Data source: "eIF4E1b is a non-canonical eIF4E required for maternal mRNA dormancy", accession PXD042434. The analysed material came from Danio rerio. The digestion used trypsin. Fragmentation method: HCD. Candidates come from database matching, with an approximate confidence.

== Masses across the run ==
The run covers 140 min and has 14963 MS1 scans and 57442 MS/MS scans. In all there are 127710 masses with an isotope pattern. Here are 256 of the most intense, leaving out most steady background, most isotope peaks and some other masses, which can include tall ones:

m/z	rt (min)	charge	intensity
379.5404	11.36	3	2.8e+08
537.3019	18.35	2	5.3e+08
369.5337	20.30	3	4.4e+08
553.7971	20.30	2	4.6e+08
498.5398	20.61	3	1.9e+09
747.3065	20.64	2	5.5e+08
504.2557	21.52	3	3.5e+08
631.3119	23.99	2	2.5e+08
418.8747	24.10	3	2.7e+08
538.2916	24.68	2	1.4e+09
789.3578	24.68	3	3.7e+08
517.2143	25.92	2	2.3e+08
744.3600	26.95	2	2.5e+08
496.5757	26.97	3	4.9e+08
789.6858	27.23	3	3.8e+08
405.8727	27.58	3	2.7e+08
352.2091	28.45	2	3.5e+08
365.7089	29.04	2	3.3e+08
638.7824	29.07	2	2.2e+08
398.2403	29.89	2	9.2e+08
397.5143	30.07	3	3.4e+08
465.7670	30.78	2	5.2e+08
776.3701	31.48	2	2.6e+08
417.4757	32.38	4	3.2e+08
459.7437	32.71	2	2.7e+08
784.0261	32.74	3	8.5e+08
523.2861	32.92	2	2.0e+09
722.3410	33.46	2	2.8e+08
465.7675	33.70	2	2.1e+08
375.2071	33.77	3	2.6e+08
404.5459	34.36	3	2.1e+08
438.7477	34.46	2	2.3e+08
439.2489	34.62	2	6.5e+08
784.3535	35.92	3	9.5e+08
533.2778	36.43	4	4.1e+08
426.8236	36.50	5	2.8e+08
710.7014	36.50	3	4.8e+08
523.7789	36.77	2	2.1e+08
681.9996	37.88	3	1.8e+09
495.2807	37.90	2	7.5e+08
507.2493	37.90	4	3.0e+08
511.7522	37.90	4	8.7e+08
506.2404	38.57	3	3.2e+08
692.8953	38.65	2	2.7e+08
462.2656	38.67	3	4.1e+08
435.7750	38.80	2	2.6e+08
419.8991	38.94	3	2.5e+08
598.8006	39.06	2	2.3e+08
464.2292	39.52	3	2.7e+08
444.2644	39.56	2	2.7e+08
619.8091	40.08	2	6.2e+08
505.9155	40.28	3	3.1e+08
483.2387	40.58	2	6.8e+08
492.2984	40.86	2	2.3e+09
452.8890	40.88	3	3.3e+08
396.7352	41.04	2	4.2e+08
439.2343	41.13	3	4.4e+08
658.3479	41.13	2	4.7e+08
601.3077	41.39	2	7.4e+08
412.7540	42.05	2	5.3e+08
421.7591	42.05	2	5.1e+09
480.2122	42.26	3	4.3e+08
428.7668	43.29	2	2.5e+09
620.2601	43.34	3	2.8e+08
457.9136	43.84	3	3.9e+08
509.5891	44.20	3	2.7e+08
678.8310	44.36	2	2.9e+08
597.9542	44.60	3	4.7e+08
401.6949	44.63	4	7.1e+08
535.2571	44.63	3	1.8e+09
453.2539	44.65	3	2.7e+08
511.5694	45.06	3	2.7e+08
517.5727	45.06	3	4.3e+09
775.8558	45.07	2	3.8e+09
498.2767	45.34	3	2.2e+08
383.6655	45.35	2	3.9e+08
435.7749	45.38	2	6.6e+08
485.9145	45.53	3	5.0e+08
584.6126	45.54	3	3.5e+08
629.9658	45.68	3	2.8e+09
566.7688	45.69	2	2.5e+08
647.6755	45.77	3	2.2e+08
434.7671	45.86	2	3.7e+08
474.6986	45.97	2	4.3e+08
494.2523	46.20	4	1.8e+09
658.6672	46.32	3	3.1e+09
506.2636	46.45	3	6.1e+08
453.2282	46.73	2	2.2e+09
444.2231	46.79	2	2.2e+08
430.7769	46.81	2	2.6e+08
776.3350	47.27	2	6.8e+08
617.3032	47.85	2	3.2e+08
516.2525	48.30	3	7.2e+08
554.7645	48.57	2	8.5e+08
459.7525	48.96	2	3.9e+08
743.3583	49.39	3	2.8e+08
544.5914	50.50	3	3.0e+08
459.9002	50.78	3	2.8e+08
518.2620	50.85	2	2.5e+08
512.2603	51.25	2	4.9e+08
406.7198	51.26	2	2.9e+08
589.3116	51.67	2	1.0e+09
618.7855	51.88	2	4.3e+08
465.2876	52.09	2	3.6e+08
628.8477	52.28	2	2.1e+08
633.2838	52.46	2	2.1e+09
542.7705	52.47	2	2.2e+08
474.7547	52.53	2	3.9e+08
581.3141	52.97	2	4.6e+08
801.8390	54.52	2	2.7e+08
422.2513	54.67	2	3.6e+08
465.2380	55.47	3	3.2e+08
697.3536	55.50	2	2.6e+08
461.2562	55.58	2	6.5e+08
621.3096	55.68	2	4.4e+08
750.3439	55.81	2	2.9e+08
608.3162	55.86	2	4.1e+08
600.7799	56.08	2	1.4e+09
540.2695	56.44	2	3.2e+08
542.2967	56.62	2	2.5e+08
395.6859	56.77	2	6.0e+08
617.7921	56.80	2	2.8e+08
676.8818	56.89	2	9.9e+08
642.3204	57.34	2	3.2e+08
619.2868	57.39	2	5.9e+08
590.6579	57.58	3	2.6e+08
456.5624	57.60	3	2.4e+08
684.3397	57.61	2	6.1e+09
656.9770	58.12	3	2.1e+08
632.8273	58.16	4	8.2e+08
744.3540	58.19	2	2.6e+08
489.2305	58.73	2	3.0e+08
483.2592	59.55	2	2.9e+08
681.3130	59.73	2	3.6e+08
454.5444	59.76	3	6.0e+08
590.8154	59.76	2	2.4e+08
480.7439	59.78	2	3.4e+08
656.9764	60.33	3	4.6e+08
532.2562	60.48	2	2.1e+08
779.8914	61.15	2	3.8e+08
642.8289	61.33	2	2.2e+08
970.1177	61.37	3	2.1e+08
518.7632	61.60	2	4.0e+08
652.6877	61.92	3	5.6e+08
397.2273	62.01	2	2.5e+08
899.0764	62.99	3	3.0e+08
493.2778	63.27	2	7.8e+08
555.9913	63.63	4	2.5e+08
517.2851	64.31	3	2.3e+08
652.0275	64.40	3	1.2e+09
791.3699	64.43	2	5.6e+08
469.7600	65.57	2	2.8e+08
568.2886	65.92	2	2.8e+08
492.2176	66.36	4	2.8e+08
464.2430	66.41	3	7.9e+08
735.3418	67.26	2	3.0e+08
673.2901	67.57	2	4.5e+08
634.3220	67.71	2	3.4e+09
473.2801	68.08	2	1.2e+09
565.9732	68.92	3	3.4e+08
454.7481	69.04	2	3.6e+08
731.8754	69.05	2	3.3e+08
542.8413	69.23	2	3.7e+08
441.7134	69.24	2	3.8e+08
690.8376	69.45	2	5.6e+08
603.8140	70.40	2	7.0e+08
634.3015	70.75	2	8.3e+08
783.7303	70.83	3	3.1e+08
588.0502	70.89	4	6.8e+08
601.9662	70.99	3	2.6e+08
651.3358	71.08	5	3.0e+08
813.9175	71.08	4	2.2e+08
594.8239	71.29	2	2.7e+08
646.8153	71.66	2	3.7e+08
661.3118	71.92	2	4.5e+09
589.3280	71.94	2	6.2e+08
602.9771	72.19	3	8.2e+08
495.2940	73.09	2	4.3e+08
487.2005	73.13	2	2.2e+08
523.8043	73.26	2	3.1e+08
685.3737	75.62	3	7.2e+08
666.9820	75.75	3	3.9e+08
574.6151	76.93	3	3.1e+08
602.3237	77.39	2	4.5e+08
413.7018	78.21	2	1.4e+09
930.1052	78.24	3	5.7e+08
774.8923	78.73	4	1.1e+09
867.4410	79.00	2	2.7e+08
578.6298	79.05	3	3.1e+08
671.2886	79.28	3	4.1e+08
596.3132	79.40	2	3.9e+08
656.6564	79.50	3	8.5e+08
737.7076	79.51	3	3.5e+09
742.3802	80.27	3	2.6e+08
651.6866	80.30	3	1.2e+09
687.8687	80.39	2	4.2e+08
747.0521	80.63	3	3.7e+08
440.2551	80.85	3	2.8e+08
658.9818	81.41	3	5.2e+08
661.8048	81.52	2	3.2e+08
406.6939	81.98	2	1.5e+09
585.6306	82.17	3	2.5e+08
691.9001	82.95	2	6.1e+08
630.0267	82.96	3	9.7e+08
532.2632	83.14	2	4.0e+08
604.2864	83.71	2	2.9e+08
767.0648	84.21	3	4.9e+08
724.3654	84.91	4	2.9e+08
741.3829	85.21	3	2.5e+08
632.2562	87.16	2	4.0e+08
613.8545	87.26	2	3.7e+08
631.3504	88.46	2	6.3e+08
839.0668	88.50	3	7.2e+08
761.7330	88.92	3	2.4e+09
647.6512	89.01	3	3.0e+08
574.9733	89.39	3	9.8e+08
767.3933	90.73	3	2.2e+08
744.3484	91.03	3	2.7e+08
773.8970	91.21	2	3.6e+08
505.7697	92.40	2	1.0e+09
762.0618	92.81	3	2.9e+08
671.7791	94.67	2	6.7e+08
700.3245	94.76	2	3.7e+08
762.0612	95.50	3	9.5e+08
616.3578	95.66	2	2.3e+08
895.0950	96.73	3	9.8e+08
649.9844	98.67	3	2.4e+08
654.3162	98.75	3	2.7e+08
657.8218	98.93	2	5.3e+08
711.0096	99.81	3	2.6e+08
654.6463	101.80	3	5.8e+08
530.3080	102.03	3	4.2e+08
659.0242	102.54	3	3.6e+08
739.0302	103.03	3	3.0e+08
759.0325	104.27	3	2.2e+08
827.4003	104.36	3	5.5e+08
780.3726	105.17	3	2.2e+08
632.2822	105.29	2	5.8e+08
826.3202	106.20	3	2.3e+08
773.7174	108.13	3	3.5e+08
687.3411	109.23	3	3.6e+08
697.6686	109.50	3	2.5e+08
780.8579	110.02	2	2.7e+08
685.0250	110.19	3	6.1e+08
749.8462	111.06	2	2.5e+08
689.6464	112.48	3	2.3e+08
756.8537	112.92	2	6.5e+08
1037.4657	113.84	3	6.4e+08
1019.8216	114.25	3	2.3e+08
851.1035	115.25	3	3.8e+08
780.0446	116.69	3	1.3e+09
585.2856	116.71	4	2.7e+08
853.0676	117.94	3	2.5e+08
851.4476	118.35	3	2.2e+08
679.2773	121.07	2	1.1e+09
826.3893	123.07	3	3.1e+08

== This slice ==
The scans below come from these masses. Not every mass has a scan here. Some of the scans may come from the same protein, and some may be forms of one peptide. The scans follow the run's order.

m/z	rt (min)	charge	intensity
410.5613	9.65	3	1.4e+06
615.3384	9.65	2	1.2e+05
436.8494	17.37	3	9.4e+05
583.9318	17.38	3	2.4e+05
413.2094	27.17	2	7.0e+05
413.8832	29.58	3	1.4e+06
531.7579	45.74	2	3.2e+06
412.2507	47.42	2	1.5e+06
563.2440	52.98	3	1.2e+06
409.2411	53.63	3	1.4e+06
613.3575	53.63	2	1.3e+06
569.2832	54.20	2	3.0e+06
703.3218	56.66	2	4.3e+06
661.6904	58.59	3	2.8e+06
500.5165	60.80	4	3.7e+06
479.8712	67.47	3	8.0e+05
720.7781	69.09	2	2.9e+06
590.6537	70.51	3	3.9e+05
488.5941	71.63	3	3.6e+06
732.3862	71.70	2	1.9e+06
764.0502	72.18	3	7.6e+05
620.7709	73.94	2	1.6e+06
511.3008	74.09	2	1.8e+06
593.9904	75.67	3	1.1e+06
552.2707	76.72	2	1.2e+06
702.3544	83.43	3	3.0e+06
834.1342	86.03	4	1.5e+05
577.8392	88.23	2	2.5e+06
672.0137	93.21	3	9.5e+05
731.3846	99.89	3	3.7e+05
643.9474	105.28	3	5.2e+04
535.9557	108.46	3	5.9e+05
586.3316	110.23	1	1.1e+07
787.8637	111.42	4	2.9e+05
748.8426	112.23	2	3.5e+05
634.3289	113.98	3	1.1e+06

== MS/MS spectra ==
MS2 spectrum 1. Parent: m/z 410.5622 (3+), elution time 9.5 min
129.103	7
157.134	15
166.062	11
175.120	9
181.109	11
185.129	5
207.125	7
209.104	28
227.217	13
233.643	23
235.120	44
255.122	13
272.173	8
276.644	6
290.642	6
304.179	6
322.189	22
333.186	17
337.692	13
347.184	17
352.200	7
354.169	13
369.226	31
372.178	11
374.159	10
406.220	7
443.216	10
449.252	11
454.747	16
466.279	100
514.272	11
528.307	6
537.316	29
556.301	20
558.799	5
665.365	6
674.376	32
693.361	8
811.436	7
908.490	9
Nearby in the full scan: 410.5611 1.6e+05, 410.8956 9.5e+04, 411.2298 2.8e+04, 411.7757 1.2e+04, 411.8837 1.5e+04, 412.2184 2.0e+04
Matched peaks: y1 at 175.120, y2 at 272.173, y3 at 369.226, y4 at 466.279, y4++ at 233.643, y5 at 537.316, y6 at 674.376, y6++ at 337.692, y7 at 811.436, y7++ at 406.220, y8 at 908.490, y8++ at 454.747, y10++ at 558.799, b2 at 185.129, b3 at 322.189, b5 at 556.301, b6 at 693.361, b6++ at 347.184, y3-NH3 at 352.200, y4-NH3 at 449.252, b3-H2O at 304.179, a2 at 157.134, a5 at 528.307, a6 at 665.365, int(AH-CO) at 181.109, int(HP-CO) at 207.125, int(AH) at 209.104, int(HP) at 235.120, int(HPH) at 372.178, int(AHPH) at 443.216
Peptide call: LAHPHHAPPPR 0.99
Protein: Catenin delta-1 isoform X1 (ctnnd1, A0A8M9Q686)

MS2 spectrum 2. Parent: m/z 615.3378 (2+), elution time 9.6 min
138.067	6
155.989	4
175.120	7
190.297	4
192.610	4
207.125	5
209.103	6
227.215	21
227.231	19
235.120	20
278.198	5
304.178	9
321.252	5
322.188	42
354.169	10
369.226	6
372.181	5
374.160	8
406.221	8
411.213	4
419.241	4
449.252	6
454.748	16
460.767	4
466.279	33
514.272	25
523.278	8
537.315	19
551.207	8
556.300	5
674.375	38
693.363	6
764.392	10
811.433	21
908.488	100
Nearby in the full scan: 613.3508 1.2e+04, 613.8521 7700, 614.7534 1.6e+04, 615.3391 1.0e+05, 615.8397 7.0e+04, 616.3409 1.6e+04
The same neutral mass as scan 1, in a different charge state and at about the same time. Shared peaks include scan 1's y3, y4, y5, y6, y7, y7++, y8 and y8++.
Matched peaks: y1 at 175.120, y3 at 369.226, y4 at 466.279, y5 at 537.315, y6 at 674.375, y7 at 811.433, y7++ at 406.221, y8 at 908.488, y8++ at 454.748, y9++ at 523.278, b3 at 322.188, b4 at 419.241, b5 at 556.300, b6 at 693.363, b7 at 764.392, y4-NH3 at 449.252, b3-H2O at 304.178, int(HP-CO) at 207.125, int(AH) at 209.103, int(HP) at 235.120, int(HPH) at 372.181
Peptide call: LAHPHHAPPPR 0.99
Protein: Catenin delta-1 isoform X1 (ctnnd1, A0A8M9Q686)

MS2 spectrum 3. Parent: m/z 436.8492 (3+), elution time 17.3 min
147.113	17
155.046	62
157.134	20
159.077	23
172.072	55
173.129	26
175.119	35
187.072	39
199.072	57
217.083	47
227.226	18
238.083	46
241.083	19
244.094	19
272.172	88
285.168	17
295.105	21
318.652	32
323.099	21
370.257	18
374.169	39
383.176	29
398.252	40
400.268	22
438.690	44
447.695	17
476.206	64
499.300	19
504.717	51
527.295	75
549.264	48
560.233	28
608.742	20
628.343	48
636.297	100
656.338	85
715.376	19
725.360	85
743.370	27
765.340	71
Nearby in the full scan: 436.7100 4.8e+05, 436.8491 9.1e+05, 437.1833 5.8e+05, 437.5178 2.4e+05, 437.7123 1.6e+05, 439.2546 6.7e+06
Matched peaks: y1 at 175.119, y2 at 272.172, y3 at 400.268, y4 at 549.264, y5 at 636.297, y5++ at 318.652, y6 at 765.340, y6++ at 383.176, y7++ at 447.695, y8++ at 476.206, y9++ at 504.717, b2 at 172.072, y6-H2O++ at 374.169, y7-H2O++ at 438.690, y10-H2O++ at 560.233, b2-NH3 at 155.046, int(EG-CO) at 159.077, int(EG) at 187.072, int(ES-H2O) at 199.072, int(ES) at 217.083, int(NE) at 244.094
Peptide call: GNEGGEESC[+45.9877]KPR 0.90
Protein: Catenin delta-1 isoform X1 (ctnnd1, A0A8M9Q686)

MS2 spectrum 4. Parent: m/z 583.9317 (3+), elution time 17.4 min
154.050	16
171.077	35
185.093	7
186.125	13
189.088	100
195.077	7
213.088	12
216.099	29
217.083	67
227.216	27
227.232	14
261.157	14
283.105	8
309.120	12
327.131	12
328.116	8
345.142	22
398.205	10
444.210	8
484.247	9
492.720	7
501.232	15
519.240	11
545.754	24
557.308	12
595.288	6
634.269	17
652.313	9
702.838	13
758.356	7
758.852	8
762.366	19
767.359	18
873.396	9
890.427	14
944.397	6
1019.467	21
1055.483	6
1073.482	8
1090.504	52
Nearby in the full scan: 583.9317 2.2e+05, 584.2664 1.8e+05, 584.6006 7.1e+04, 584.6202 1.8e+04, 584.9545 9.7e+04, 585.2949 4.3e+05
Matched peaks: y2 at 261.157, y4 at 519.240, y5 at 634.269, y6 at 762.366, y7 at 890.427, y8 at 1019.467, y9 at 1090.504, y9++ at 545.754, y10++ at 595.288, y11++ at 652.313, y12++ at 702.838, y13++ at 767.359, b2 at 217.083, y4-H2O at 501.232, y7-NH3 at 873.396, y9-NH3 at 1073.482, y13-H2O++ at 758.356, y13-NH3++ at 758.852, b3-H2O at 328.116, a2 at 189.088, int(TN) at 216.099, int(ETN-H2O) at 327.131, int(ETN) at 345.142, int(ETNV) at 444.210
Peptide call: SEETNVAEQKDEENK 0.99
Protein: cAMP-regulated phosphoprotein 19a (arpp19a, Q6PFV1)

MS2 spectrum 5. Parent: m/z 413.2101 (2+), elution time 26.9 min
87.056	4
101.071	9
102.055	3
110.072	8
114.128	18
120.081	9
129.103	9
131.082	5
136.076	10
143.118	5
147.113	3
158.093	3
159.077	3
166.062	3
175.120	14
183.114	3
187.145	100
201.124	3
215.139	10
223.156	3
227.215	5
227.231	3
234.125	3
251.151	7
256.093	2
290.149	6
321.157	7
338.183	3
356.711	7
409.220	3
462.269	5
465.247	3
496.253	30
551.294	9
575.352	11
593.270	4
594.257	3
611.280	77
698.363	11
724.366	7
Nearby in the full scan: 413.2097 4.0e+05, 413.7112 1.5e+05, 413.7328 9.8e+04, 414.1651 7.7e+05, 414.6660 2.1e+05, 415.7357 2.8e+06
Matched peaks: y1 at 175.120, y2 at 338.183, y3 at 409.220, y4 at 496.253, y5 at 611.280, y6 at 724.366, b2 at 215.139, y1-NH3 at 158.093, y2-NH3 at 321.157, y5-H2O at 593.270, y5-NH3 at 594.257, a2 at 187.145, int(SA-CO) at 131.082, int(SA) at 159.077, imm(Y) at 136.076
Peptide call: TLDSAYR 0.98
Protein: Catenin delta-1 isoform X1 (ctnnd1, A0A8M9Q686)

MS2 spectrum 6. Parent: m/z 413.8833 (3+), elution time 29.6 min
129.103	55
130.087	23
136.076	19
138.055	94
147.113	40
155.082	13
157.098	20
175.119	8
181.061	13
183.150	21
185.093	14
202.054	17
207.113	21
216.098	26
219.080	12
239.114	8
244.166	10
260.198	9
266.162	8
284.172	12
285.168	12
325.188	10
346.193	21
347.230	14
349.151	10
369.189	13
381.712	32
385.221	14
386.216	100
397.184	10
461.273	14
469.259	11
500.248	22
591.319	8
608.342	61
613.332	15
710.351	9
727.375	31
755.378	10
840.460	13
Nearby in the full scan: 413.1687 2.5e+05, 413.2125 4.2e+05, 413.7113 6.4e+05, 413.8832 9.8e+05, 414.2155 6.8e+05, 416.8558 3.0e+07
Matched peaks: y1 at 147.113, y2 at 284.172, y3 at 385.221, y4 at 500.248, y5 at 613.332, y6 at 727.375, y7 at 840.460, y8++ at 469.259, b2 at 216.098, y1-H2O at 129.103, y1-NH3 at 130.087, y2-H2O at 266.162, y6-NH3 at 710.351, int(PIN) at 325.188
Peptide call: SQSPINIDTHK 0.99
Protein: Carbonic anhydrase (ca9, A0A8N7TDP2)

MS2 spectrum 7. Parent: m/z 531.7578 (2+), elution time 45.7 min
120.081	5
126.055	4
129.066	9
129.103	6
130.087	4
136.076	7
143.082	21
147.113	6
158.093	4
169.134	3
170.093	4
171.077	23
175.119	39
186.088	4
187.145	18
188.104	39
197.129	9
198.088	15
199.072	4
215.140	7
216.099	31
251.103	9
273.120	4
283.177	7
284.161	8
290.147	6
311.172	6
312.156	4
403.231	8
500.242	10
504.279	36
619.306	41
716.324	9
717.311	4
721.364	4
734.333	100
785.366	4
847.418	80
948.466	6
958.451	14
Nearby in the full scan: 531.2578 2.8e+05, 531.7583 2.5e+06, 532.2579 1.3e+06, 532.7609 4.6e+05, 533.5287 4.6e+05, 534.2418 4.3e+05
Matched peaks: y1 at 175.119, y2 at 290.147, y3 at 403.231, y4 at 504.279, y5 at 619.306, y6 at 734.333, y7 at 847.418, y8 at 948.466, b2 at 216.099, y1-NH3 at 158.093, y2-NH3 at 273.120, y6-H2O at 716.324, y6-NH3 at 717.311, b2-H2O at 198.088, b2-NH3 at 199.072, b3-H2O at 311.172, b3-NH3 at 312.156, a2 at 188.104, int(TL-CO) at 187.145, int(TL-H2O) at 197.129, int(TL) at 215.140
Peptide call: NTLDDTLDR 0.99
Protein: Catenin delta-1 isoform X1 (ctnnd1, A0A8M9Q686)

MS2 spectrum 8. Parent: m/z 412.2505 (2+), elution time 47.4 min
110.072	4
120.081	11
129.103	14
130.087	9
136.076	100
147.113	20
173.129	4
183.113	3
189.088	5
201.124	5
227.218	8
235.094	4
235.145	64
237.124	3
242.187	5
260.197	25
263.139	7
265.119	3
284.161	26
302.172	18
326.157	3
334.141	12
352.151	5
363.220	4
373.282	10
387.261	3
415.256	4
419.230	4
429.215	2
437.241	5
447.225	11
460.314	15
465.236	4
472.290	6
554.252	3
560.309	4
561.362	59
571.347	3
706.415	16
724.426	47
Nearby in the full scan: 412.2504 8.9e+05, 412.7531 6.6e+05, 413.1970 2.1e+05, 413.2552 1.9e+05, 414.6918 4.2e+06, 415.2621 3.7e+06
Matched peaks: y1 at 147.113, y2 at 260.197, y3 at 373.282, y4 at 460.314, y5 at 561.362, y6 at 724.426, b2 at 263.139, y1-H2O at 129.103, y1-NH3 at 130.087, y2-H2O at 242.187, y6-H2O at 706.415, a2 at 235.145, int(SL-CO) at 173.129, int(SL-H2O) at 183.113, int(TS) at 189.088, int(SL) at 201.124, int(YT-CO) at 237.124, int(YT) at 265.119, int(TSL-H2O) at 284.161, int(TSL) at 302.172, int(YTS-H2O) at 334.141, int(YTS) at 352.151, int(TSLL) at 415.256, int(YTSL) at 465.236, imm(Y) at 136.076
Peptide call: VYTSLLK 0.99
Protein: Catenin delta-1 isoform X1 (ctnnd1, A0A8M9Q686)

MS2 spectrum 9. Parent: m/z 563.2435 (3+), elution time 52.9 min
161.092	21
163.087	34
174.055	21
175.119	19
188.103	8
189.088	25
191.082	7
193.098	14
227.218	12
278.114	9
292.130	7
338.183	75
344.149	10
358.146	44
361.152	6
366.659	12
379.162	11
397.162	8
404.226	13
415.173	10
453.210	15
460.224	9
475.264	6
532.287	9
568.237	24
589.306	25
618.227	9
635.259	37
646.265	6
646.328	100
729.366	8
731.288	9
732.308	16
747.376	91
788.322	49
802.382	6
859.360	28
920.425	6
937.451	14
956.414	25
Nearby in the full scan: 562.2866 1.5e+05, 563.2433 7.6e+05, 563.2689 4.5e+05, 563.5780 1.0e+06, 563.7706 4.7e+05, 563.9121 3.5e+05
Matched peaks: y1 at 175.119, y2 at 338.183, y3 at 453.210, y4 at 568.237, y6 at 788.322, y7 at 859.360, y8 at 956.414, b2 at 278.114, b3 at 415.173, b5 at 635.259, b6 at 732.308, b6++ at 366.659, b3-H2O at 397.162, b5-NH3 at 618.227, b6-NH3++ at 358.146, int(AGY) at 292.130
Peptide call: NYHYGPPAGYDDYR 0.99
Protein: Catenin delta-1 isoform X1 (ctnnd1, A0A8M9Q686)

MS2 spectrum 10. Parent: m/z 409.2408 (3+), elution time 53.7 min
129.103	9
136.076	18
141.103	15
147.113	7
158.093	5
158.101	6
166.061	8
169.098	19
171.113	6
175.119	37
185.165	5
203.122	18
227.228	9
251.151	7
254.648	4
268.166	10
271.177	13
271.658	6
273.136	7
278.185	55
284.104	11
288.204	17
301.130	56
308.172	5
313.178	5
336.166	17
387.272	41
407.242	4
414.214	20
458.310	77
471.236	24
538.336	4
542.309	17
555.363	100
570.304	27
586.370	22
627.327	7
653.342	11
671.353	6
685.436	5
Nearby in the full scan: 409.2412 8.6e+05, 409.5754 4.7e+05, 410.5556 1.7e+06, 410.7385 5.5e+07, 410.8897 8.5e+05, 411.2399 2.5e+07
Matched peaks: y1 at 175.119, y2 at 288.204, y3 at 387.272, y4 at 458.310, y5 at 555.363, y5++ at 278.185, b2 at 301.130, b3 at 414.214, b4 at 471.236, b5 at 570.304, b6 at 671.353, y1-NH3 at 158.093, y2-NH3 at 271.177, y5-NH3 at 538.336, b6-H2O at 653.342, a2 at 273.136, a5 at 542.309, int(PA-CO) at 141.103, int(PA) at 169.098, int(LG) at 171.113, int(HL) at 251.151, int(PAV) at 268.166, int(HLG) at 308.172, int(HLGV) at 407.242, imm(Y) at 136.076
Peptide call: YHLGVTPAVIR 0.99
Protein: Tripeptidyl-peptidase 1 (tpp1, F8W2M8)

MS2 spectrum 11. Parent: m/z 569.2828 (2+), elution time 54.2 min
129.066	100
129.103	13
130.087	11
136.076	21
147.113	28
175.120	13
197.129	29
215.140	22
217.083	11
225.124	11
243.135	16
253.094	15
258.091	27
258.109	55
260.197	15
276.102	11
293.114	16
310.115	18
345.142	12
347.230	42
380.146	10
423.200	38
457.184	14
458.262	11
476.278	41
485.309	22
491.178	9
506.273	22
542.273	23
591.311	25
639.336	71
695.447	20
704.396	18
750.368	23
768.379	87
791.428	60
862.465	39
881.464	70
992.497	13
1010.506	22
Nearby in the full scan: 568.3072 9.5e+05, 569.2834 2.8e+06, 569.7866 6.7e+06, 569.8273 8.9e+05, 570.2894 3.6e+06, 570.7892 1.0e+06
Matched peaks: y1 at 175.120, y5 at 591.311, y6 at 704.396, y7 at 791.428, y8 at 862.465, b3 at 276.102, b3-H2O at 258.091
Peptide call: GSMASLDSTLR 0.99
Protein: Catenin delta-1 isoform X1 (ctnnd1, A0A8M9Q686)

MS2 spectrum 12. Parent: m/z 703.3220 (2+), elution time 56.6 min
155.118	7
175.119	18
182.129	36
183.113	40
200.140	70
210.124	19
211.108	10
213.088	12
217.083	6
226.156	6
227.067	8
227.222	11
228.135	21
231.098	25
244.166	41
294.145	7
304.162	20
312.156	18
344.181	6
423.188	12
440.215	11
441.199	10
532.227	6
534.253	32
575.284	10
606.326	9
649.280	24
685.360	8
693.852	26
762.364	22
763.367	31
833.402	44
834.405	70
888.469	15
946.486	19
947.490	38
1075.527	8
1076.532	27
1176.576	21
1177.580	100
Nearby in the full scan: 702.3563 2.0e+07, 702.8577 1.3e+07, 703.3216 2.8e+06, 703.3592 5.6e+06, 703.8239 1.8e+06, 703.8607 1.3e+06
Matched peaks: y2 at 244.166, y8 at 888.469, y2-H2O at 226.156, b2-H2O at 227.067, a2 at 217.083
Peptide call: EDDGTSDTIDIPK 0.60
Protein: Catenin delta-1 isoform X1 (ctnnd1, A0A8M9Q686), if the peptide is right
Probable co-eluting peptide: QVTELAIDTEER (2+), giving y1 at 175.119, b2 at 228.135, y2 at 304.162, y4 at 534.253, y5 at 649.280, y6 at 762.364, y7 at 833.402, y8 at 946.486, y9 at 1075.527, y10 at 1176.576

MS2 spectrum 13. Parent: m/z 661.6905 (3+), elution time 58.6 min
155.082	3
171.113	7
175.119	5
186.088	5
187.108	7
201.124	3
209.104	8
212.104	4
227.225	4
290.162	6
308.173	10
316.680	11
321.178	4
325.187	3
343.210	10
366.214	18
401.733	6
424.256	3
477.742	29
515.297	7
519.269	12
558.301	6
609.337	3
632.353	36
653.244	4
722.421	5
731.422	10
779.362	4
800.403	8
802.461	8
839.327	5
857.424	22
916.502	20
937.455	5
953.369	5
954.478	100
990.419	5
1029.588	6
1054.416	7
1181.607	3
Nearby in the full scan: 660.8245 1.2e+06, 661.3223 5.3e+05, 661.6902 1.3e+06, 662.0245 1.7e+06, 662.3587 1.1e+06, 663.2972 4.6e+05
Matched peaks: y1 at 175.119, y3 at 343.210, y5 at 558.301, y8 at 800.403, y9 at 857.424, y10 at 954.478, y10++ at 477.742, y12 at 1181.607, b2 at 209.104, b3 at 308.173, b5 at 519.269, b6 at 632.353, b6++ at 316.680, b7 at 731.422, b7++ at 366.214, b8 at 802.461, b8++ at 401.733, b9 at 916.502, b10 at 1029.588, b10++ at 515.297, y10-NH3 at 937.455, b3-H2O at 290.162, int(PG) at 155.082, int(AV) at 171.113, int(AN) at 186.088, int(PN) at 212.104, int(PNL) at 325.187, int(VPNL) at 424.256, int(PNLVAN) at 609.337
Peptide call: HAVPNLVANLPGGGQSQPAR 0.99
Protein: Catenin delta-1 isoform X1 (ctnnd1, A0A8M9Q686)

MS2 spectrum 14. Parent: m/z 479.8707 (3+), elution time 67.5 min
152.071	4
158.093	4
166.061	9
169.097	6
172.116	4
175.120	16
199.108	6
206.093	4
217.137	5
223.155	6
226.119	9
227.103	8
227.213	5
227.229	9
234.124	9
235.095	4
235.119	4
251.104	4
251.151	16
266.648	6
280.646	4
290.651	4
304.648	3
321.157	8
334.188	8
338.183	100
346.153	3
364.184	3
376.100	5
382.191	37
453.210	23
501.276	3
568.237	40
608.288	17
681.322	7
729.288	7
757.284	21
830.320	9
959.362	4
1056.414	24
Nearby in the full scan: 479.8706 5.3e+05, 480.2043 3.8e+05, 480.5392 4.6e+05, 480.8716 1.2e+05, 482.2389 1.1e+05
Matched peaks: y1 at 175.120, y2 at 338.183, y3 at 453.210, y4 at 568.237, y5 at 681.322, y6 at 830.320, y7 at 959.362, y8 at 1056.414, b3 at 382.191, b5 at 608.288, b5++ at 304.648, b6 at 757.284, y1-NH3 at 158.093, y2-NH3 at 321.157, b3-H2O at 364.184, a2 at 217.137, a6 at 729.288, int(PE-CO) at 199.108, int(LH-CO) at 223.155, int(PE) at 227.103, int(HP) at 235.119, int(LH) at 251.151, int(PEC[+45.9877]) at 376.100
Peptide call: MLHPEC[+45.9877]LDDYR 0.90
Protein: glutathione transferase (gstm.3, B8JIS5)

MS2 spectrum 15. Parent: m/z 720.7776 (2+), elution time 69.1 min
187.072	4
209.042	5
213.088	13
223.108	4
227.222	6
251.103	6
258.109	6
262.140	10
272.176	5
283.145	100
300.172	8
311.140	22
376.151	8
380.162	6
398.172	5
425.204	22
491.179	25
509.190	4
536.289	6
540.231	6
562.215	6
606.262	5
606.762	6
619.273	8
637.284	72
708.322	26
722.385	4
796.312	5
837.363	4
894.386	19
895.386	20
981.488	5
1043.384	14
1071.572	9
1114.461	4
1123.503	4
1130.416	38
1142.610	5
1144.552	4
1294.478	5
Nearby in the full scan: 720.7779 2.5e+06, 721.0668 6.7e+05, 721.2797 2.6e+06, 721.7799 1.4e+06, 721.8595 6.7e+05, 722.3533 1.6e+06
Matched peaks: y2 at 262.140, y3 at 425.204, y4 at 540.231, y5 at 637.284, y6 at 708.322, y7 at 837.363, y8 at 894.386, y9 at 1043.384, y10 at 1130.416, b2 at 311.140, b3 at 398.172, y5-H2O at 619.273, b3-H2O at 380.162, a2 at 283.145, int(GE) at 187.072, int(PD) at 213.088, int(YS-CO) at 223.108, int(YS) at 251.103, int(GEA) at 258.109, int(PDY) at 376.151, int(PDYD) at 491.179, y8 M+1 at 895.386
Peptide call: FYSC[+45.9877]GEAPDYDK 0.90
Protein: glutathione transferase (gstm.3, B8JIS5)

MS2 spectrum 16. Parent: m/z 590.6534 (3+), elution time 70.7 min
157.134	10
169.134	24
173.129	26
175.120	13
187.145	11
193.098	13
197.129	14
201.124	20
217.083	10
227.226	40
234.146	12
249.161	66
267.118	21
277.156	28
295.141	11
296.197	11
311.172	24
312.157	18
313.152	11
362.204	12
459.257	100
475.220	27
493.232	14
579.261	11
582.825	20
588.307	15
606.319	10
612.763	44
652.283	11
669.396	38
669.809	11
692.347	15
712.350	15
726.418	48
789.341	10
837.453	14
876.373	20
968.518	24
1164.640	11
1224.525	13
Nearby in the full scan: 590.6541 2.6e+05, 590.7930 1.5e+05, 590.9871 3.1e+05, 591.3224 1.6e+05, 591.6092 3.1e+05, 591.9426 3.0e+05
Matched peaks: y3 at 362.204, y4 at 459.257, y6 at 669.396, y7 at 726.418, y9 at 968.518, y11 at 1164.640, y11++ at 582.825, b2 at 277.156, b4 at 493.232, b5 at 606.319, y8-NH3 at 837.453, b4-H2O at 475.220, b5-H2O at 588.307, a2 at 249.161, int(PV-CO) at 169.134, int(SI-CO) at 173.129, int(PV) at 197.129, int(SI) at 201.124, int(ES) at 217.083, int(PSQ-H2O) at 295.141, int(PVN) at 311.172, int(PSQ) at 313.152
Peptide call: YLESIPVNQGPLPSQK 0.99
Protein: Catenin delta-1 isoform X1 (ctnnd1, A0A8M9Q686)

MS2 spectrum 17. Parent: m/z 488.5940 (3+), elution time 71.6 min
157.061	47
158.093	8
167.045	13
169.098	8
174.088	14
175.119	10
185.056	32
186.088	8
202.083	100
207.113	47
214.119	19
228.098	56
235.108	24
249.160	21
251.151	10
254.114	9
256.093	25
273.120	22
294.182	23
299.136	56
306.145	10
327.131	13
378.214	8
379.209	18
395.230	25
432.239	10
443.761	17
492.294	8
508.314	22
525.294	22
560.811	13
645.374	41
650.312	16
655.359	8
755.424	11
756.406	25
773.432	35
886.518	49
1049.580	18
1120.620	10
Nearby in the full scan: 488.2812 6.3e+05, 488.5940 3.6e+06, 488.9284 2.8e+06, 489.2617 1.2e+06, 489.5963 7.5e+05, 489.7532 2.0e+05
Matched peaks: y2 at 294.182, y3 at 395.230, y4 at 508.314, y5 at 645.374, y6 at 773.432, y7 at 886.518, y7++ at 443.761, y8 at 1049.580, y8++ at 525.294, y9 at 1120.620, y9++ at 560.811, b2 at 202.083, b3 at 273.120, y6-H2O at 755.424, y6-NH3 at 756.406, y6-H2O++ at 378.214, b2-NH3 at 185.056, b3-NH3 at 256.093, b4-NH3 at 327.131, a2 at 174.088, int(NA-CO) at 158.093, int(NA) at 186.088, int(AY-CO) at 207.113, int(AAA) at 214.119, int(AY) at 235.108, int(HL) at 251.151, int(AAY) at 306.145, int(LQH) at 379.209, int(LQHL) at 492.294
Peptide call: SNAAAYLQHLTFK 0.99
Protein: Catenin delta-1 isoform X1 (ctnnd1, A0A8M9Q686)

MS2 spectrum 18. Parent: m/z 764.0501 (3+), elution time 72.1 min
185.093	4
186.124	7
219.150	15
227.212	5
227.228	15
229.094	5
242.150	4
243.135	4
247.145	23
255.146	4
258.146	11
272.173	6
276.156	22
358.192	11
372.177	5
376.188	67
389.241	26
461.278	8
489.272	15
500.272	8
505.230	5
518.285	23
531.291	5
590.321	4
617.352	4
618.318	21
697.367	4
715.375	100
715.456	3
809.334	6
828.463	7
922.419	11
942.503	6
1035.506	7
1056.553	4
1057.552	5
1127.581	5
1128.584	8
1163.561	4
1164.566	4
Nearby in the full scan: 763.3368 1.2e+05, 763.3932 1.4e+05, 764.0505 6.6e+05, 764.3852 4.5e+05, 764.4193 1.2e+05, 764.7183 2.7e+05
Matched peaks: y2 at 272.173, y5 at 531.291, y6 at 618.318, y7 at 715.375, y7++ at 358.192, y8 at 828.463, y9 at 942.503, y10 at 1056.553, y11 at 1127.581, b2 at 186.124, b7 at 809.334, b8 at 922.419, b9 at 1035.506, b10 at 1163.561, y7-H2O at 697.367, b3-H2O at 255.146, int(PS) at 185.093, int(NN) at 229.094, int(LQ) at 242.150, y10 M+1 at 1057.552, b10 M+1 at 1164.566
Peptide call: GKSEYEDILQANNLPSSATPR 0.99
Protein: Uncharacterized protein LOC767682 (sb:cb283, Q08CQ0)

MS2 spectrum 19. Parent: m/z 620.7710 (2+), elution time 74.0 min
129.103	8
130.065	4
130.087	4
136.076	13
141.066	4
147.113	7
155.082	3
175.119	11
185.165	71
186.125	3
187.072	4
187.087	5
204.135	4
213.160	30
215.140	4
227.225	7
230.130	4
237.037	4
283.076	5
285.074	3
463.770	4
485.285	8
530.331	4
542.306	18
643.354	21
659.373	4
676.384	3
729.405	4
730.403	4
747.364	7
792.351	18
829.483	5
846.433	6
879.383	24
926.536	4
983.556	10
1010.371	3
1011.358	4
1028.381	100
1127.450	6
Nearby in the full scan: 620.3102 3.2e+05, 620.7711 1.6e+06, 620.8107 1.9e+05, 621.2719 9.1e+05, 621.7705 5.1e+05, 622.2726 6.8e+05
Matched peaks: y1 at 175.119, y4 at 485.285, y5 at 542.306, y6 at 643.354, y7 at 792.351, y8 at 879.383, y9 at 1028.381, y10 at 1127.450, b2 at 213.160, y9-H2O at 1010.371, y9-NH3 at 1011.358, a2 at 185.165, int(GP) at 155.082, int(C[+45.9877]S) at 237.037
Peptide call: LVC[+45.9877]SC[+45.9877]TGPVNR 0.90
Protein: Uncharacterized protein LOC767682 (sb:cb283, Q08CQ0)
Probable co-eluting peptide: AWGPGLEGGIVGK (2+), giving y1 at 147.113, y2 at 204.135, y6 at 530.331, y7 at 659.373, y9 at 829.483, y10 at 926.536, y11 at 983.556

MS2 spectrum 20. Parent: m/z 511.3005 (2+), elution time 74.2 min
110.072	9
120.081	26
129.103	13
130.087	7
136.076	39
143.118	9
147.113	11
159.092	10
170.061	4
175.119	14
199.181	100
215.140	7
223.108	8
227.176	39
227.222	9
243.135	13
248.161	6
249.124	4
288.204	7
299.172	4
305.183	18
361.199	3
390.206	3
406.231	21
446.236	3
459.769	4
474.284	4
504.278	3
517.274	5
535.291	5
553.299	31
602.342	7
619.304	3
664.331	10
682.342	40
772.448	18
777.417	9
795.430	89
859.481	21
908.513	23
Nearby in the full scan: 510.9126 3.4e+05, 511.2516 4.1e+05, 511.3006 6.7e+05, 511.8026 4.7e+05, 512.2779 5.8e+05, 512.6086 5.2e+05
Matched peaks: y1 at 147.113, y2 at 248.161, y3 at 305.183, y4 at 406.231, y5 at 553.299, y6 at 682.342, y7 at 795.430, y8 at 908.513, b2 at 227.176, y1-H2O at 129.103, y1-NH3 at 130.087, y5-H2O at 535.291, y6-H2O at 664.331, y7-H2O at 777.417, a2 at 199.181, int(LE-CO) at 215.140, int(LE) at 243.135, int(FT) at 249.124, int(LEF) at 390.206, imm(F) at 120.081
Peptide call: LLLEFTGTK 0.99
Protein: glutathione transferase (gstm.3, B8JIS5)
Probable co-eluting peptide: YSGLQIWR (2+), giving y1 at 175.119, y2 at 361.199, y3 at 474.284, y4 at 602.342, y6 at 772.448, y7 at 859.481

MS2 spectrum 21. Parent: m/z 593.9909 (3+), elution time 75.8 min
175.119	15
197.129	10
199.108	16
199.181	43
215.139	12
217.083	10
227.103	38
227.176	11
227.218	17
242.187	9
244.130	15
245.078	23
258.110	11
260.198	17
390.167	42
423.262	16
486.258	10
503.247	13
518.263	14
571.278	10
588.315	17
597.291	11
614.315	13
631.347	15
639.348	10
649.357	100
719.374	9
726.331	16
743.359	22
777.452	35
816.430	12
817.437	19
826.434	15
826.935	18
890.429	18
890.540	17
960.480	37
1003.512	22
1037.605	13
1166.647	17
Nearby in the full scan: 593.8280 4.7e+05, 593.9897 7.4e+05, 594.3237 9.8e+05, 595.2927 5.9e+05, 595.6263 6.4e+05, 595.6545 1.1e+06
Matched peaks: y2 at 260.198, y3 at 423.262, y5 at 649.357, y6 at 777.452, y7 at 890.540, y8 at 1037.605, y9 at 1166.647, y13++ at 826.434, b2 at 244.130, b4 at 486.258, b5 at 614.315, b6 at 743.359, b7 at 890.429, b8 at 1003.512, b13++ at 817.437, y2-H2O at 242.187, y5-H2O at 631.347, y10-NH3++ at 639.348, b2-NH3 at 227.103, b5-NH3 at 597.291, b6-NH3 at 726.331, precursor-NH3+++ at 588.315, int(DE-CO) at 217.083, int(DE) at 245.078, int(QE) at 258.110, int(PEY) at 390.167, int(LQEF) at 518.263, y13++ M+1 at 826.935
Peptide call: KDELQEFLKPEYLK 0.99
Protein: Large ribosomal subunit protein mL46 (mrpl46, Q6DGR0)

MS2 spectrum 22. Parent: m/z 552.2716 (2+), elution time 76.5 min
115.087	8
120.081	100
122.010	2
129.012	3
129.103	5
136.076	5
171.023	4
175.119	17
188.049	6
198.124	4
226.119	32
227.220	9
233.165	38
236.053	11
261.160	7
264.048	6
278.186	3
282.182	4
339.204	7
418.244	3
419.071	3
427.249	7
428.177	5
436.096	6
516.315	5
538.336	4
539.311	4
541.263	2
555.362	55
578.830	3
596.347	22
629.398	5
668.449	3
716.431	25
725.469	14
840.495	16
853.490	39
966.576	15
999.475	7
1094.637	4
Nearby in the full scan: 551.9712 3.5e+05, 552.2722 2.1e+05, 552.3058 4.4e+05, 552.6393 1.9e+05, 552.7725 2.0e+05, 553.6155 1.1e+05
Matched peaks: y1 at 175.119, y5 at 555.362, y5++ at 278.186, y6 at 668.449, y7 at 725.469, y8 at 840.495, b2 at 264.048, b4 at 436.096, y5-NH3 at 538.336, b4-NH3 at 419.071, a2 at 236.053, int(IPA) at 282.182, int(GIPA) at 339.204
Peptide call: NC[+45.9877]DGIPALVR 0.90
Protein: Catenin delta-1 isoform X1 (ctnnd1, A0A8M9Q686)
Probable co-eluting peptide: FLSDPQIHSILVER (3+), giving b2 at 261.160, y4 at 516.315, y5 at 629.398, y6 at 716.431, y7 at 853.490, y8 at 966.576, y9 at 1094.637

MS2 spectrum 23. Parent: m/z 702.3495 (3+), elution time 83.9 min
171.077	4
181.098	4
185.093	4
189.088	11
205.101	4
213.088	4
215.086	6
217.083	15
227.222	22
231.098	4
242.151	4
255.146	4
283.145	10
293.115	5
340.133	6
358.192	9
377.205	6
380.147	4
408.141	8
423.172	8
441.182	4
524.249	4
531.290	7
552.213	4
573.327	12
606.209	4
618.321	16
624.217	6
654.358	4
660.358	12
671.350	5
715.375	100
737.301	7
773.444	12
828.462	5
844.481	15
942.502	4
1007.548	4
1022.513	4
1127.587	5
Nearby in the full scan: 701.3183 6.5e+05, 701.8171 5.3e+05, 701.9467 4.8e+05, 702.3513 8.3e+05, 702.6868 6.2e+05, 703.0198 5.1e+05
Compared with scan 18, the neutral mass is about 185.10 Da lighter. Shared peaks include that scan's y5, y6, y7, y7++, y8, y9 and y11. Shifted by that mass: that scan's b8 to 737.301 (b6 here).
Matched peaks: y5 at 531.290, y6 at 618.321, y7 at 715.375, y7++ at 358.192, y8 at 828.462, y9 at 942.502, y11 at 1127.587, b2 at 217.083, b3 at 380.147, b5 at 624.217, b6 at 737.301, y2-NH3 at 255.146, b5-H2O at 606.209, a2 at 189.088, int(PS) at 185.093, int(LQ) at 242.151, int(EY) at 293.115, int(YED) at 408.141
Peptide call: SEYEDILQANNLPSSATPR 0.90
Protein: Uncharacterized protein LOC767682 (sb:cb283, Q08CQ0)

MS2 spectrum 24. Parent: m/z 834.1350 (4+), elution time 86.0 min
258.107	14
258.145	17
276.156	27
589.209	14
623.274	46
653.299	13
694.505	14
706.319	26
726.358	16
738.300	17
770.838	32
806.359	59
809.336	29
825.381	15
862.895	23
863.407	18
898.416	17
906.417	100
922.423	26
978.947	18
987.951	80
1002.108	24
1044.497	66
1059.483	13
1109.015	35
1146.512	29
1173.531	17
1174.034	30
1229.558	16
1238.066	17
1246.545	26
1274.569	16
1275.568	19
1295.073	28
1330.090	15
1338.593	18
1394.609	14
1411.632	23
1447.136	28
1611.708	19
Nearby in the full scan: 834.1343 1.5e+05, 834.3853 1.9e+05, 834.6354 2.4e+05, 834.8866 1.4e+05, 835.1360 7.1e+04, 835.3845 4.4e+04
Matched peaks: y2 at 276.156, y5 at 623.274, y6 at 738.300, y7 at 809.336, y8 at 922.423, y9 at 1059.483, y10 at 1146.512, y11 at 1274.569, y12 at 1411.632, y12++ at 706.319, y13++ at 770.838, y14 at 1611.708, y14++ at 806.359, y15++ at 862.895, y16++ at 906.417, y17++ at 987.951, y18++ at 1044.497, y19++ at 1109.015, y20++ at 1173.531, y21+++ at 825.381, y22++ at 1295.073, y23++ at 1338.593, b11 at 1246.545, y2-H2O at 258.145, y12-NH3 at 1394.609, y17-H2O++ at 978.947, y23-NH3++ at 1330.090, int(QE) at 258.107, y20++ M+1 at 1174.034, y11 M+1 at 1275.568
Peptide call: LLSQSESDQEELYSIAEHQSHLADMSEEK 0.99
Protein: Histone-lysine N-methyltransferase SMYD3 isoform X1 (smyd3, A0AC58HNI9)

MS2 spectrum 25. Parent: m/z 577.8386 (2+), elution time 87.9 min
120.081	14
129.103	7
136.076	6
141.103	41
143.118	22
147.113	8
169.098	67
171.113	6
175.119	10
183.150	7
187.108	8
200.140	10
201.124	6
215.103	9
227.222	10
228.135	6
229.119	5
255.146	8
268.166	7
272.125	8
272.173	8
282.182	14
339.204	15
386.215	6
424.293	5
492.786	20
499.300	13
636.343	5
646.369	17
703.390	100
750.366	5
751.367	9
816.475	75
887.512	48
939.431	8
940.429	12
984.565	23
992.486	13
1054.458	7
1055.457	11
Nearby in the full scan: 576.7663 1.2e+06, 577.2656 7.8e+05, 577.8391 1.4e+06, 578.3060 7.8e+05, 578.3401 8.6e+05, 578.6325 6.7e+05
Matched peaks: y1 at 175.119, y2 at 272.173, y3 at 386.215, y4 at 499.300, y5 at 646.369, y6 at 703.390, y7 at 816.475, y8 at 887.512, y9 at 984.565, y9++ at 492.786, b2 at 171.113, b3 at 268.166, b4 at 339.204, y2-NH3 at 255.146, a2 at 143.118, int(PA-CO) at 141.103, int(PA) at 169.098, int(IN-CO) at 200.140, int(IN) at 228.135, int(LPA) at 282.182, imm(F) at 120.081
Peptide call: GLPALGFINPR 0.99
Protein: Tripeptidyl-peptidase 1 (tpp1, F8W2M8)

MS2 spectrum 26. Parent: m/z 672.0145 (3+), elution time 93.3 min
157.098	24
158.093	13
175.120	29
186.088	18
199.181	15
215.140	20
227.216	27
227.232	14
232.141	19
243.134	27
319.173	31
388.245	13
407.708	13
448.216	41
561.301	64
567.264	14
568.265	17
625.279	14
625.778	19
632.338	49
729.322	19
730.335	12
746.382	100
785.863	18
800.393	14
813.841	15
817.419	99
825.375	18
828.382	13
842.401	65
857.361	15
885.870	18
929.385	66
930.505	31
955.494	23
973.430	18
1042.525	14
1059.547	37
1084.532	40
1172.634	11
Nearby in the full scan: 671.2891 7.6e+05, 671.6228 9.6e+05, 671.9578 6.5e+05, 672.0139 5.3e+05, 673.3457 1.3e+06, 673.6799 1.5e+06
Matched peaks: y1 at 175.120, y2 at 232.141, y3 at 319.173, y4 at 448.216, y5 at 561.301, y6 at 632.338, y7 at 746.382, y8 at 817.419, y9 at 930.505, y10 at 1059.547, y11 at 1172.634, b7 at 729.322, b8 at 842.401, b9 at 955.494, b10 at 1084.532, y1-NH3 at 158.093, y8-NH3 at 800.393, y10-NH3 at 1042.525, b8-NH3 at 825.375, int(QG) at 186.088, int(IE-CO) at 215.140, int(IE) at 243.134
Peptide call: NKEQGDGIIELANALESGR 0.99
Protein: Uncharacterized protein LOC767682 (sb:cb283, Q08CQ0)

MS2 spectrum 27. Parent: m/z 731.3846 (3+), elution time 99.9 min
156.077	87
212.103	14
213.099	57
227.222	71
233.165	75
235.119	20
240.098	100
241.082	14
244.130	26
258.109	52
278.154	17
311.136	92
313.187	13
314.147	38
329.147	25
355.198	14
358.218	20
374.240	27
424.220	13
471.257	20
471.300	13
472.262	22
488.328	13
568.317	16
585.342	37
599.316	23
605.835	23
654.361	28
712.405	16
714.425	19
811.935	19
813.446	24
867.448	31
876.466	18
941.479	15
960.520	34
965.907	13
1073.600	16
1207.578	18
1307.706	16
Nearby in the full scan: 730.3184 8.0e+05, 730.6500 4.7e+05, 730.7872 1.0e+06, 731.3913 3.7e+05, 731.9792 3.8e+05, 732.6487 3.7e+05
Matched peaks: y1 at 156.077, y2 at 213.099, y3 at 314.147, y6 at 599.316, y7 at 712.405, y8 at 813.446, y9 at 960.520, y10 at 1073.600, y11++ at 605.835, y12 at 1307.706, y12++ at 654.361, y15++ at 811.935, b2 at 258.109, b3 at 329.147, y16-NH3++ at 867.448, b2-H2O at 240.098, b2-NH3 at 241.082, b3-H2O at 311.136, b4-H2O at 424.220, int(PH) at 235.119, int(QAL) at 313.187
Peptide call: EQALQEVSPHLFTIATLTGH 0.99
Protein: Uncharacterized protein LOC767682 (sb:cb283, Q08CQ0)

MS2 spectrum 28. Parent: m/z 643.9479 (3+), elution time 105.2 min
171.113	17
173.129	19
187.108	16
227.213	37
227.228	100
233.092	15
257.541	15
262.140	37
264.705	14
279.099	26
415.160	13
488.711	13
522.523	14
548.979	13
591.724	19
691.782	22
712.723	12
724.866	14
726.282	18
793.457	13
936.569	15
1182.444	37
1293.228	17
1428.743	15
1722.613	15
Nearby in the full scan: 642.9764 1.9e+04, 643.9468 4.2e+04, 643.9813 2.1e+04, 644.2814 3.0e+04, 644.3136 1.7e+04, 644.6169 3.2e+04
Matched peaks: y2 at 262.140, y6 at 726.282, y10 at 1182.444, y10++ at 591.724, y12++ at 691.782, b2 at 171.113
Peptide call: GLYDVTVGC[+45.9877]HLSC[+45.9877]LDDK 0.90
Protein: Tripeptidyl-peptidase 1 (tpp1, F8W2M8)

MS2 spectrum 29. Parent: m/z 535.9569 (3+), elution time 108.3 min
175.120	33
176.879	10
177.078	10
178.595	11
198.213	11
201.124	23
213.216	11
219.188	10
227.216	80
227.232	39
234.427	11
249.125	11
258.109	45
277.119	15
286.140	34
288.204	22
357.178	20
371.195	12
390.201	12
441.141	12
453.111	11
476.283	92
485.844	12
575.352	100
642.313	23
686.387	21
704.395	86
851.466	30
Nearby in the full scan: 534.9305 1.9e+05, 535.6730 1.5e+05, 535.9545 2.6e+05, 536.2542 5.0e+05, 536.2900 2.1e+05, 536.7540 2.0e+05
Matched peaks: y1 at 175.120, y2 at 288.204, y4 at 476.283, y5 at 575.352, y6 at 704.395, y7 at 851.466, b3 at 258.109, b4 at 357.178, b7 at 642.313, y6-H2O at 686.387, int(FE-CO) at 249.125, int(FE) at 277.119, int(GEV) at 286.140, int(LFE) at 390.201
Peptide call: AGEVLGDLFEVSTIR 0.99
Protein: Uncharacterized protein LOC767682 (sb:cb283, Q08CQ0)

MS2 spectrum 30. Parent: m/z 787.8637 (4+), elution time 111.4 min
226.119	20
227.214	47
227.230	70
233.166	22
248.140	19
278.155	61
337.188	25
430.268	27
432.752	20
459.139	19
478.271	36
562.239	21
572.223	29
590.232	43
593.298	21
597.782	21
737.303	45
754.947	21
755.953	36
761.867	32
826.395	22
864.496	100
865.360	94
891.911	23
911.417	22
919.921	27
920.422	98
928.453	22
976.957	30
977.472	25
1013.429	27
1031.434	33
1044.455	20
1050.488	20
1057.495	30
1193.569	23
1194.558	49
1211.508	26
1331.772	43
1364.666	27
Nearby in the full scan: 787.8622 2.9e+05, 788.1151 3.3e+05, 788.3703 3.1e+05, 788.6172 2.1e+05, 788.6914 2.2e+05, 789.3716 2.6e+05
Matched peaks: -
Peptide call: no confident match

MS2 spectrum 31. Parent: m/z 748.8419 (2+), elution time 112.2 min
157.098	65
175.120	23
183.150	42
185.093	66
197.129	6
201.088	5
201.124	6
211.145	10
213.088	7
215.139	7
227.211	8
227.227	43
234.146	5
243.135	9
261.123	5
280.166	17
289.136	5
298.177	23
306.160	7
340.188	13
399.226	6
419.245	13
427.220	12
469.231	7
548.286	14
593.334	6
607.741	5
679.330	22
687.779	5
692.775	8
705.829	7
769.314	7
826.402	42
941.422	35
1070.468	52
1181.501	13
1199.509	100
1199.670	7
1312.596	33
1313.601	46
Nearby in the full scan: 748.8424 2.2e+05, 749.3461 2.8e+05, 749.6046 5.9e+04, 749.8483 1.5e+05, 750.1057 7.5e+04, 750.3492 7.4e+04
Matched peaks: y1 at 175.120, y2 at 306.160, y3 at 419.245, y4 at 548.286, y5 at 679.330, y6 at 826.402, y7 at 941.422, y8 at 1070.468, y9 at 1199.509, y10 at 1312.596, b2 at 185.093, b3 at 298.177, b4 at 427.220, y2-NH3 at 289.136, y9-H2O at 1181.501, b3-H2O at 280.166, a2 at 157.098, a4 at 399.226, int(PI-CO) at 183.150, int(PI) at 211.145, int(IE-CO) at 215.139, int(IE) at 243.135, int(PIE) at 340.188, int(PIEE) at 469.231, y10 M+1 at 1313.601
Peptide call: SPIEEDFMELMR 0.99
Protein: Large ribosomal subunit protein mL46 (mrpl46, Q6DGR0)

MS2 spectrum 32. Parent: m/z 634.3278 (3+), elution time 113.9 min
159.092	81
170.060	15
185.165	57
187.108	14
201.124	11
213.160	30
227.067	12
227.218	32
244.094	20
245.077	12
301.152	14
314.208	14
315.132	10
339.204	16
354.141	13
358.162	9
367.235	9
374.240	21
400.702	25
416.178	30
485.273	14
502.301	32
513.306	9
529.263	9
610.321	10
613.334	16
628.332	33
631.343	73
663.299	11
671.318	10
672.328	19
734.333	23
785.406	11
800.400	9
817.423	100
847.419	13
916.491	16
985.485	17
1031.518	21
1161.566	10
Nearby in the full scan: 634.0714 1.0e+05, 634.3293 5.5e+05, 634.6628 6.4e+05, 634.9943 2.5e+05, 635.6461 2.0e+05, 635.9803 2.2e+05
Matched peaks: y3 at 374.240, y4 at 502.301, y5 at 631.343, y6 at 817.423, y7 at 916.491, y8 at 1031.518, b2 at 213.160, b3 at 314.208, b5 at 513.306, b6 at 628.332, b9 at 985.485, y4-NH3 at 485.273, y5-H2O at 613.334, y6-NH3 at 800.400, y6-NH3++ at 400.702, b4-H2O at 367.235, b6-H2O at 610.321, a2 at 185.165, int(VT) at 201.124, int(ED-H2O) at 227.067, int(QD) at 244.094, int(ED) at 245.077, int(TAQ) at 301.152, int(AQD) at 315.132, int(DLE) at 358.162, int(TAQD) at 416.178, imm(W) at 159.092
Peptide call: IVTAQDLEDVWEQNLK 0.99
Protein: Large ribosomal subunit protein mL46 (mrpl46, Q6DGR0)

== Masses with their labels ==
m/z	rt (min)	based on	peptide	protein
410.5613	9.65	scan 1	LAHPHHAPPPR	ctnnd1
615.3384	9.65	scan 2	LAHPHHAPPPR	ctnnd1
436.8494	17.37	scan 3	GNEGGEESC[+45.9877]KPR	ctnnd1
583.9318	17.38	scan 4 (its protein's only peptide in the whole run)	SEETNVAEQKDEENK	arpp19a (rests on one peptide)
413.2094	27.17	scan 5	TLDSAYR	ctnnd1
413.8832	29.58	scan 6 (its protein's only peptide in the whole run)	SQSPINIDTHK	ca9 (rests on one peptide)
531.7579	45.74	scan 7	NTLDDTLDR	ctnnd1
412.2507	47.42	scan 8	VYTSLLK	ctnnd1
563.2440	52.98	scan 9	NYHYGPPAGYDDYR	ctnnd1
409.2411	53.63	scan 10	YHLGVTPAVIR	tpp1
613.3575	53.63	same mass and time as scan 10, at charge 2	YHLGVTPAVIR	tpp1
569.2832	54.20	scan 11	GSMASLDSTLR	ctnnd1
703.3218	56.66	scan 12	EDDGTSDTIDIPK (uncertain)	ctnnd1, if the peptide is right
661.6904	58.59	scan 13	HAVPNLVANLPGGGQSQPAR	ctnnd1
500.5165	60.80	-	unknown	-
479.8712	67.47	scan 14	MLHPEC[+45.9877]LDDYR	gstm.3
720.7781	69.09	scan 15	FYSC[+45.9877]GEAPDYDK	gstm.3
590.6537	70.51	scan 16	YLESIPVNQGPLPSQK	ctnnd1
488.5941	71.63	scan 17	SNAAAYLQHLTFK	ctnnd1
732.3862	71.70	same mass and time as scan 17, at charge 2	SNAAAYLQHLTFK	ctnnd1
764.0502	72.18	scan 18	GKSEYEDILQANNLPSSATPR	sb:cb283
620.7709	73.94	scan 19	LVC[+45.9877]SC[+45.9877]TGPVNR	sb:cb283
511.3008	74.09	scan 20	LLLEFTGTK	gstm.3
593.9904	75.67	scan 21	KDELQEFLKPEYLK	mrpl46
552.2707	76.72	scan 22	NC[+45.9877]DGIPALVR	ctnnd1
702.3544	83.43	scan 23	SEYEDILQANNLPSSATPR	sb:cb283
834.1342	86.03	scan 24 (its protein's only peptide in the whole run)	LLSQSESDQEELYSIAEHQSHLADMSEEK	smyd3 (rests on one peptide)
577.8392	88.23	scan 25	GLPALGFINPR	tpp1
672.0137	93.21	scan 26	NKEQGDGIIELANALESGR	sb:cb283
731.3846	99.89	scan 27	EQALQEVSPHLFTIATLTGH	sb:cb283
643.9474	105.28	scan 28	GLYDVTVGC[+45.9877]HLSC[+45.9877]LDDK	tpp1
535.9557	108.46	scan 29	AGEVLGDLFEVSTIR	sb:cb283
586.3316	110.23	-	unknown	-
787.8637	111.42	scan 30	unknown	-
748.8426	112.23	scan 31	SPIEEDFMELMR	mrpl46
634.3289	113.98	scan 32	IVTAQDLEDVWEQNLK	mrpl46

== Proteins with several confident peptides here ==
- Scans 1, 2, 3, 5, 7, 8, 9, 11, 13, 16, 17 and 22: 11 peptides of Catenin delta-1 isoform X1 (ctnnd1, A0A8M9Q686). These scans cover residues 175-188, 217-223, 289-299, 333-343, 372-384, 437-446, 499-510, 591-606, 657-663, 740-759 and 897-905 of its 950 residues. Scan 12 may belong here too.
- Scans 10, 25 and 28: 3 peptides of Tripeptidyl-peptidase 1 (tpp1, F8W2M8). These scans cover residues 191-201, 491-501 and 509-525 of its 557 residues.
- Scans 14, 15 and 20: 3 peptides of glutathione transferase (gstm.3, B8JIS5). These scans cover residues 19-27, 32-43 and 168-178 of its 219 residues.
- Scans 18, 19, 23, 26, 27 and 29: 6 peptides of Uncharacterized protein LOC767682 (sb:cb283, Q08CQ0). These scans cover residues 70-80, 157-175, 361-380, 410-424 and 433-453 of its 512 residues.
- Scans 21, 31 and 32: 3 peptides of Large ribosomal subunit protein mL46 (mrpl46, Q6DGR0). These scans cover residues 68-79, 123-138 and 264-277 of its 286 residues.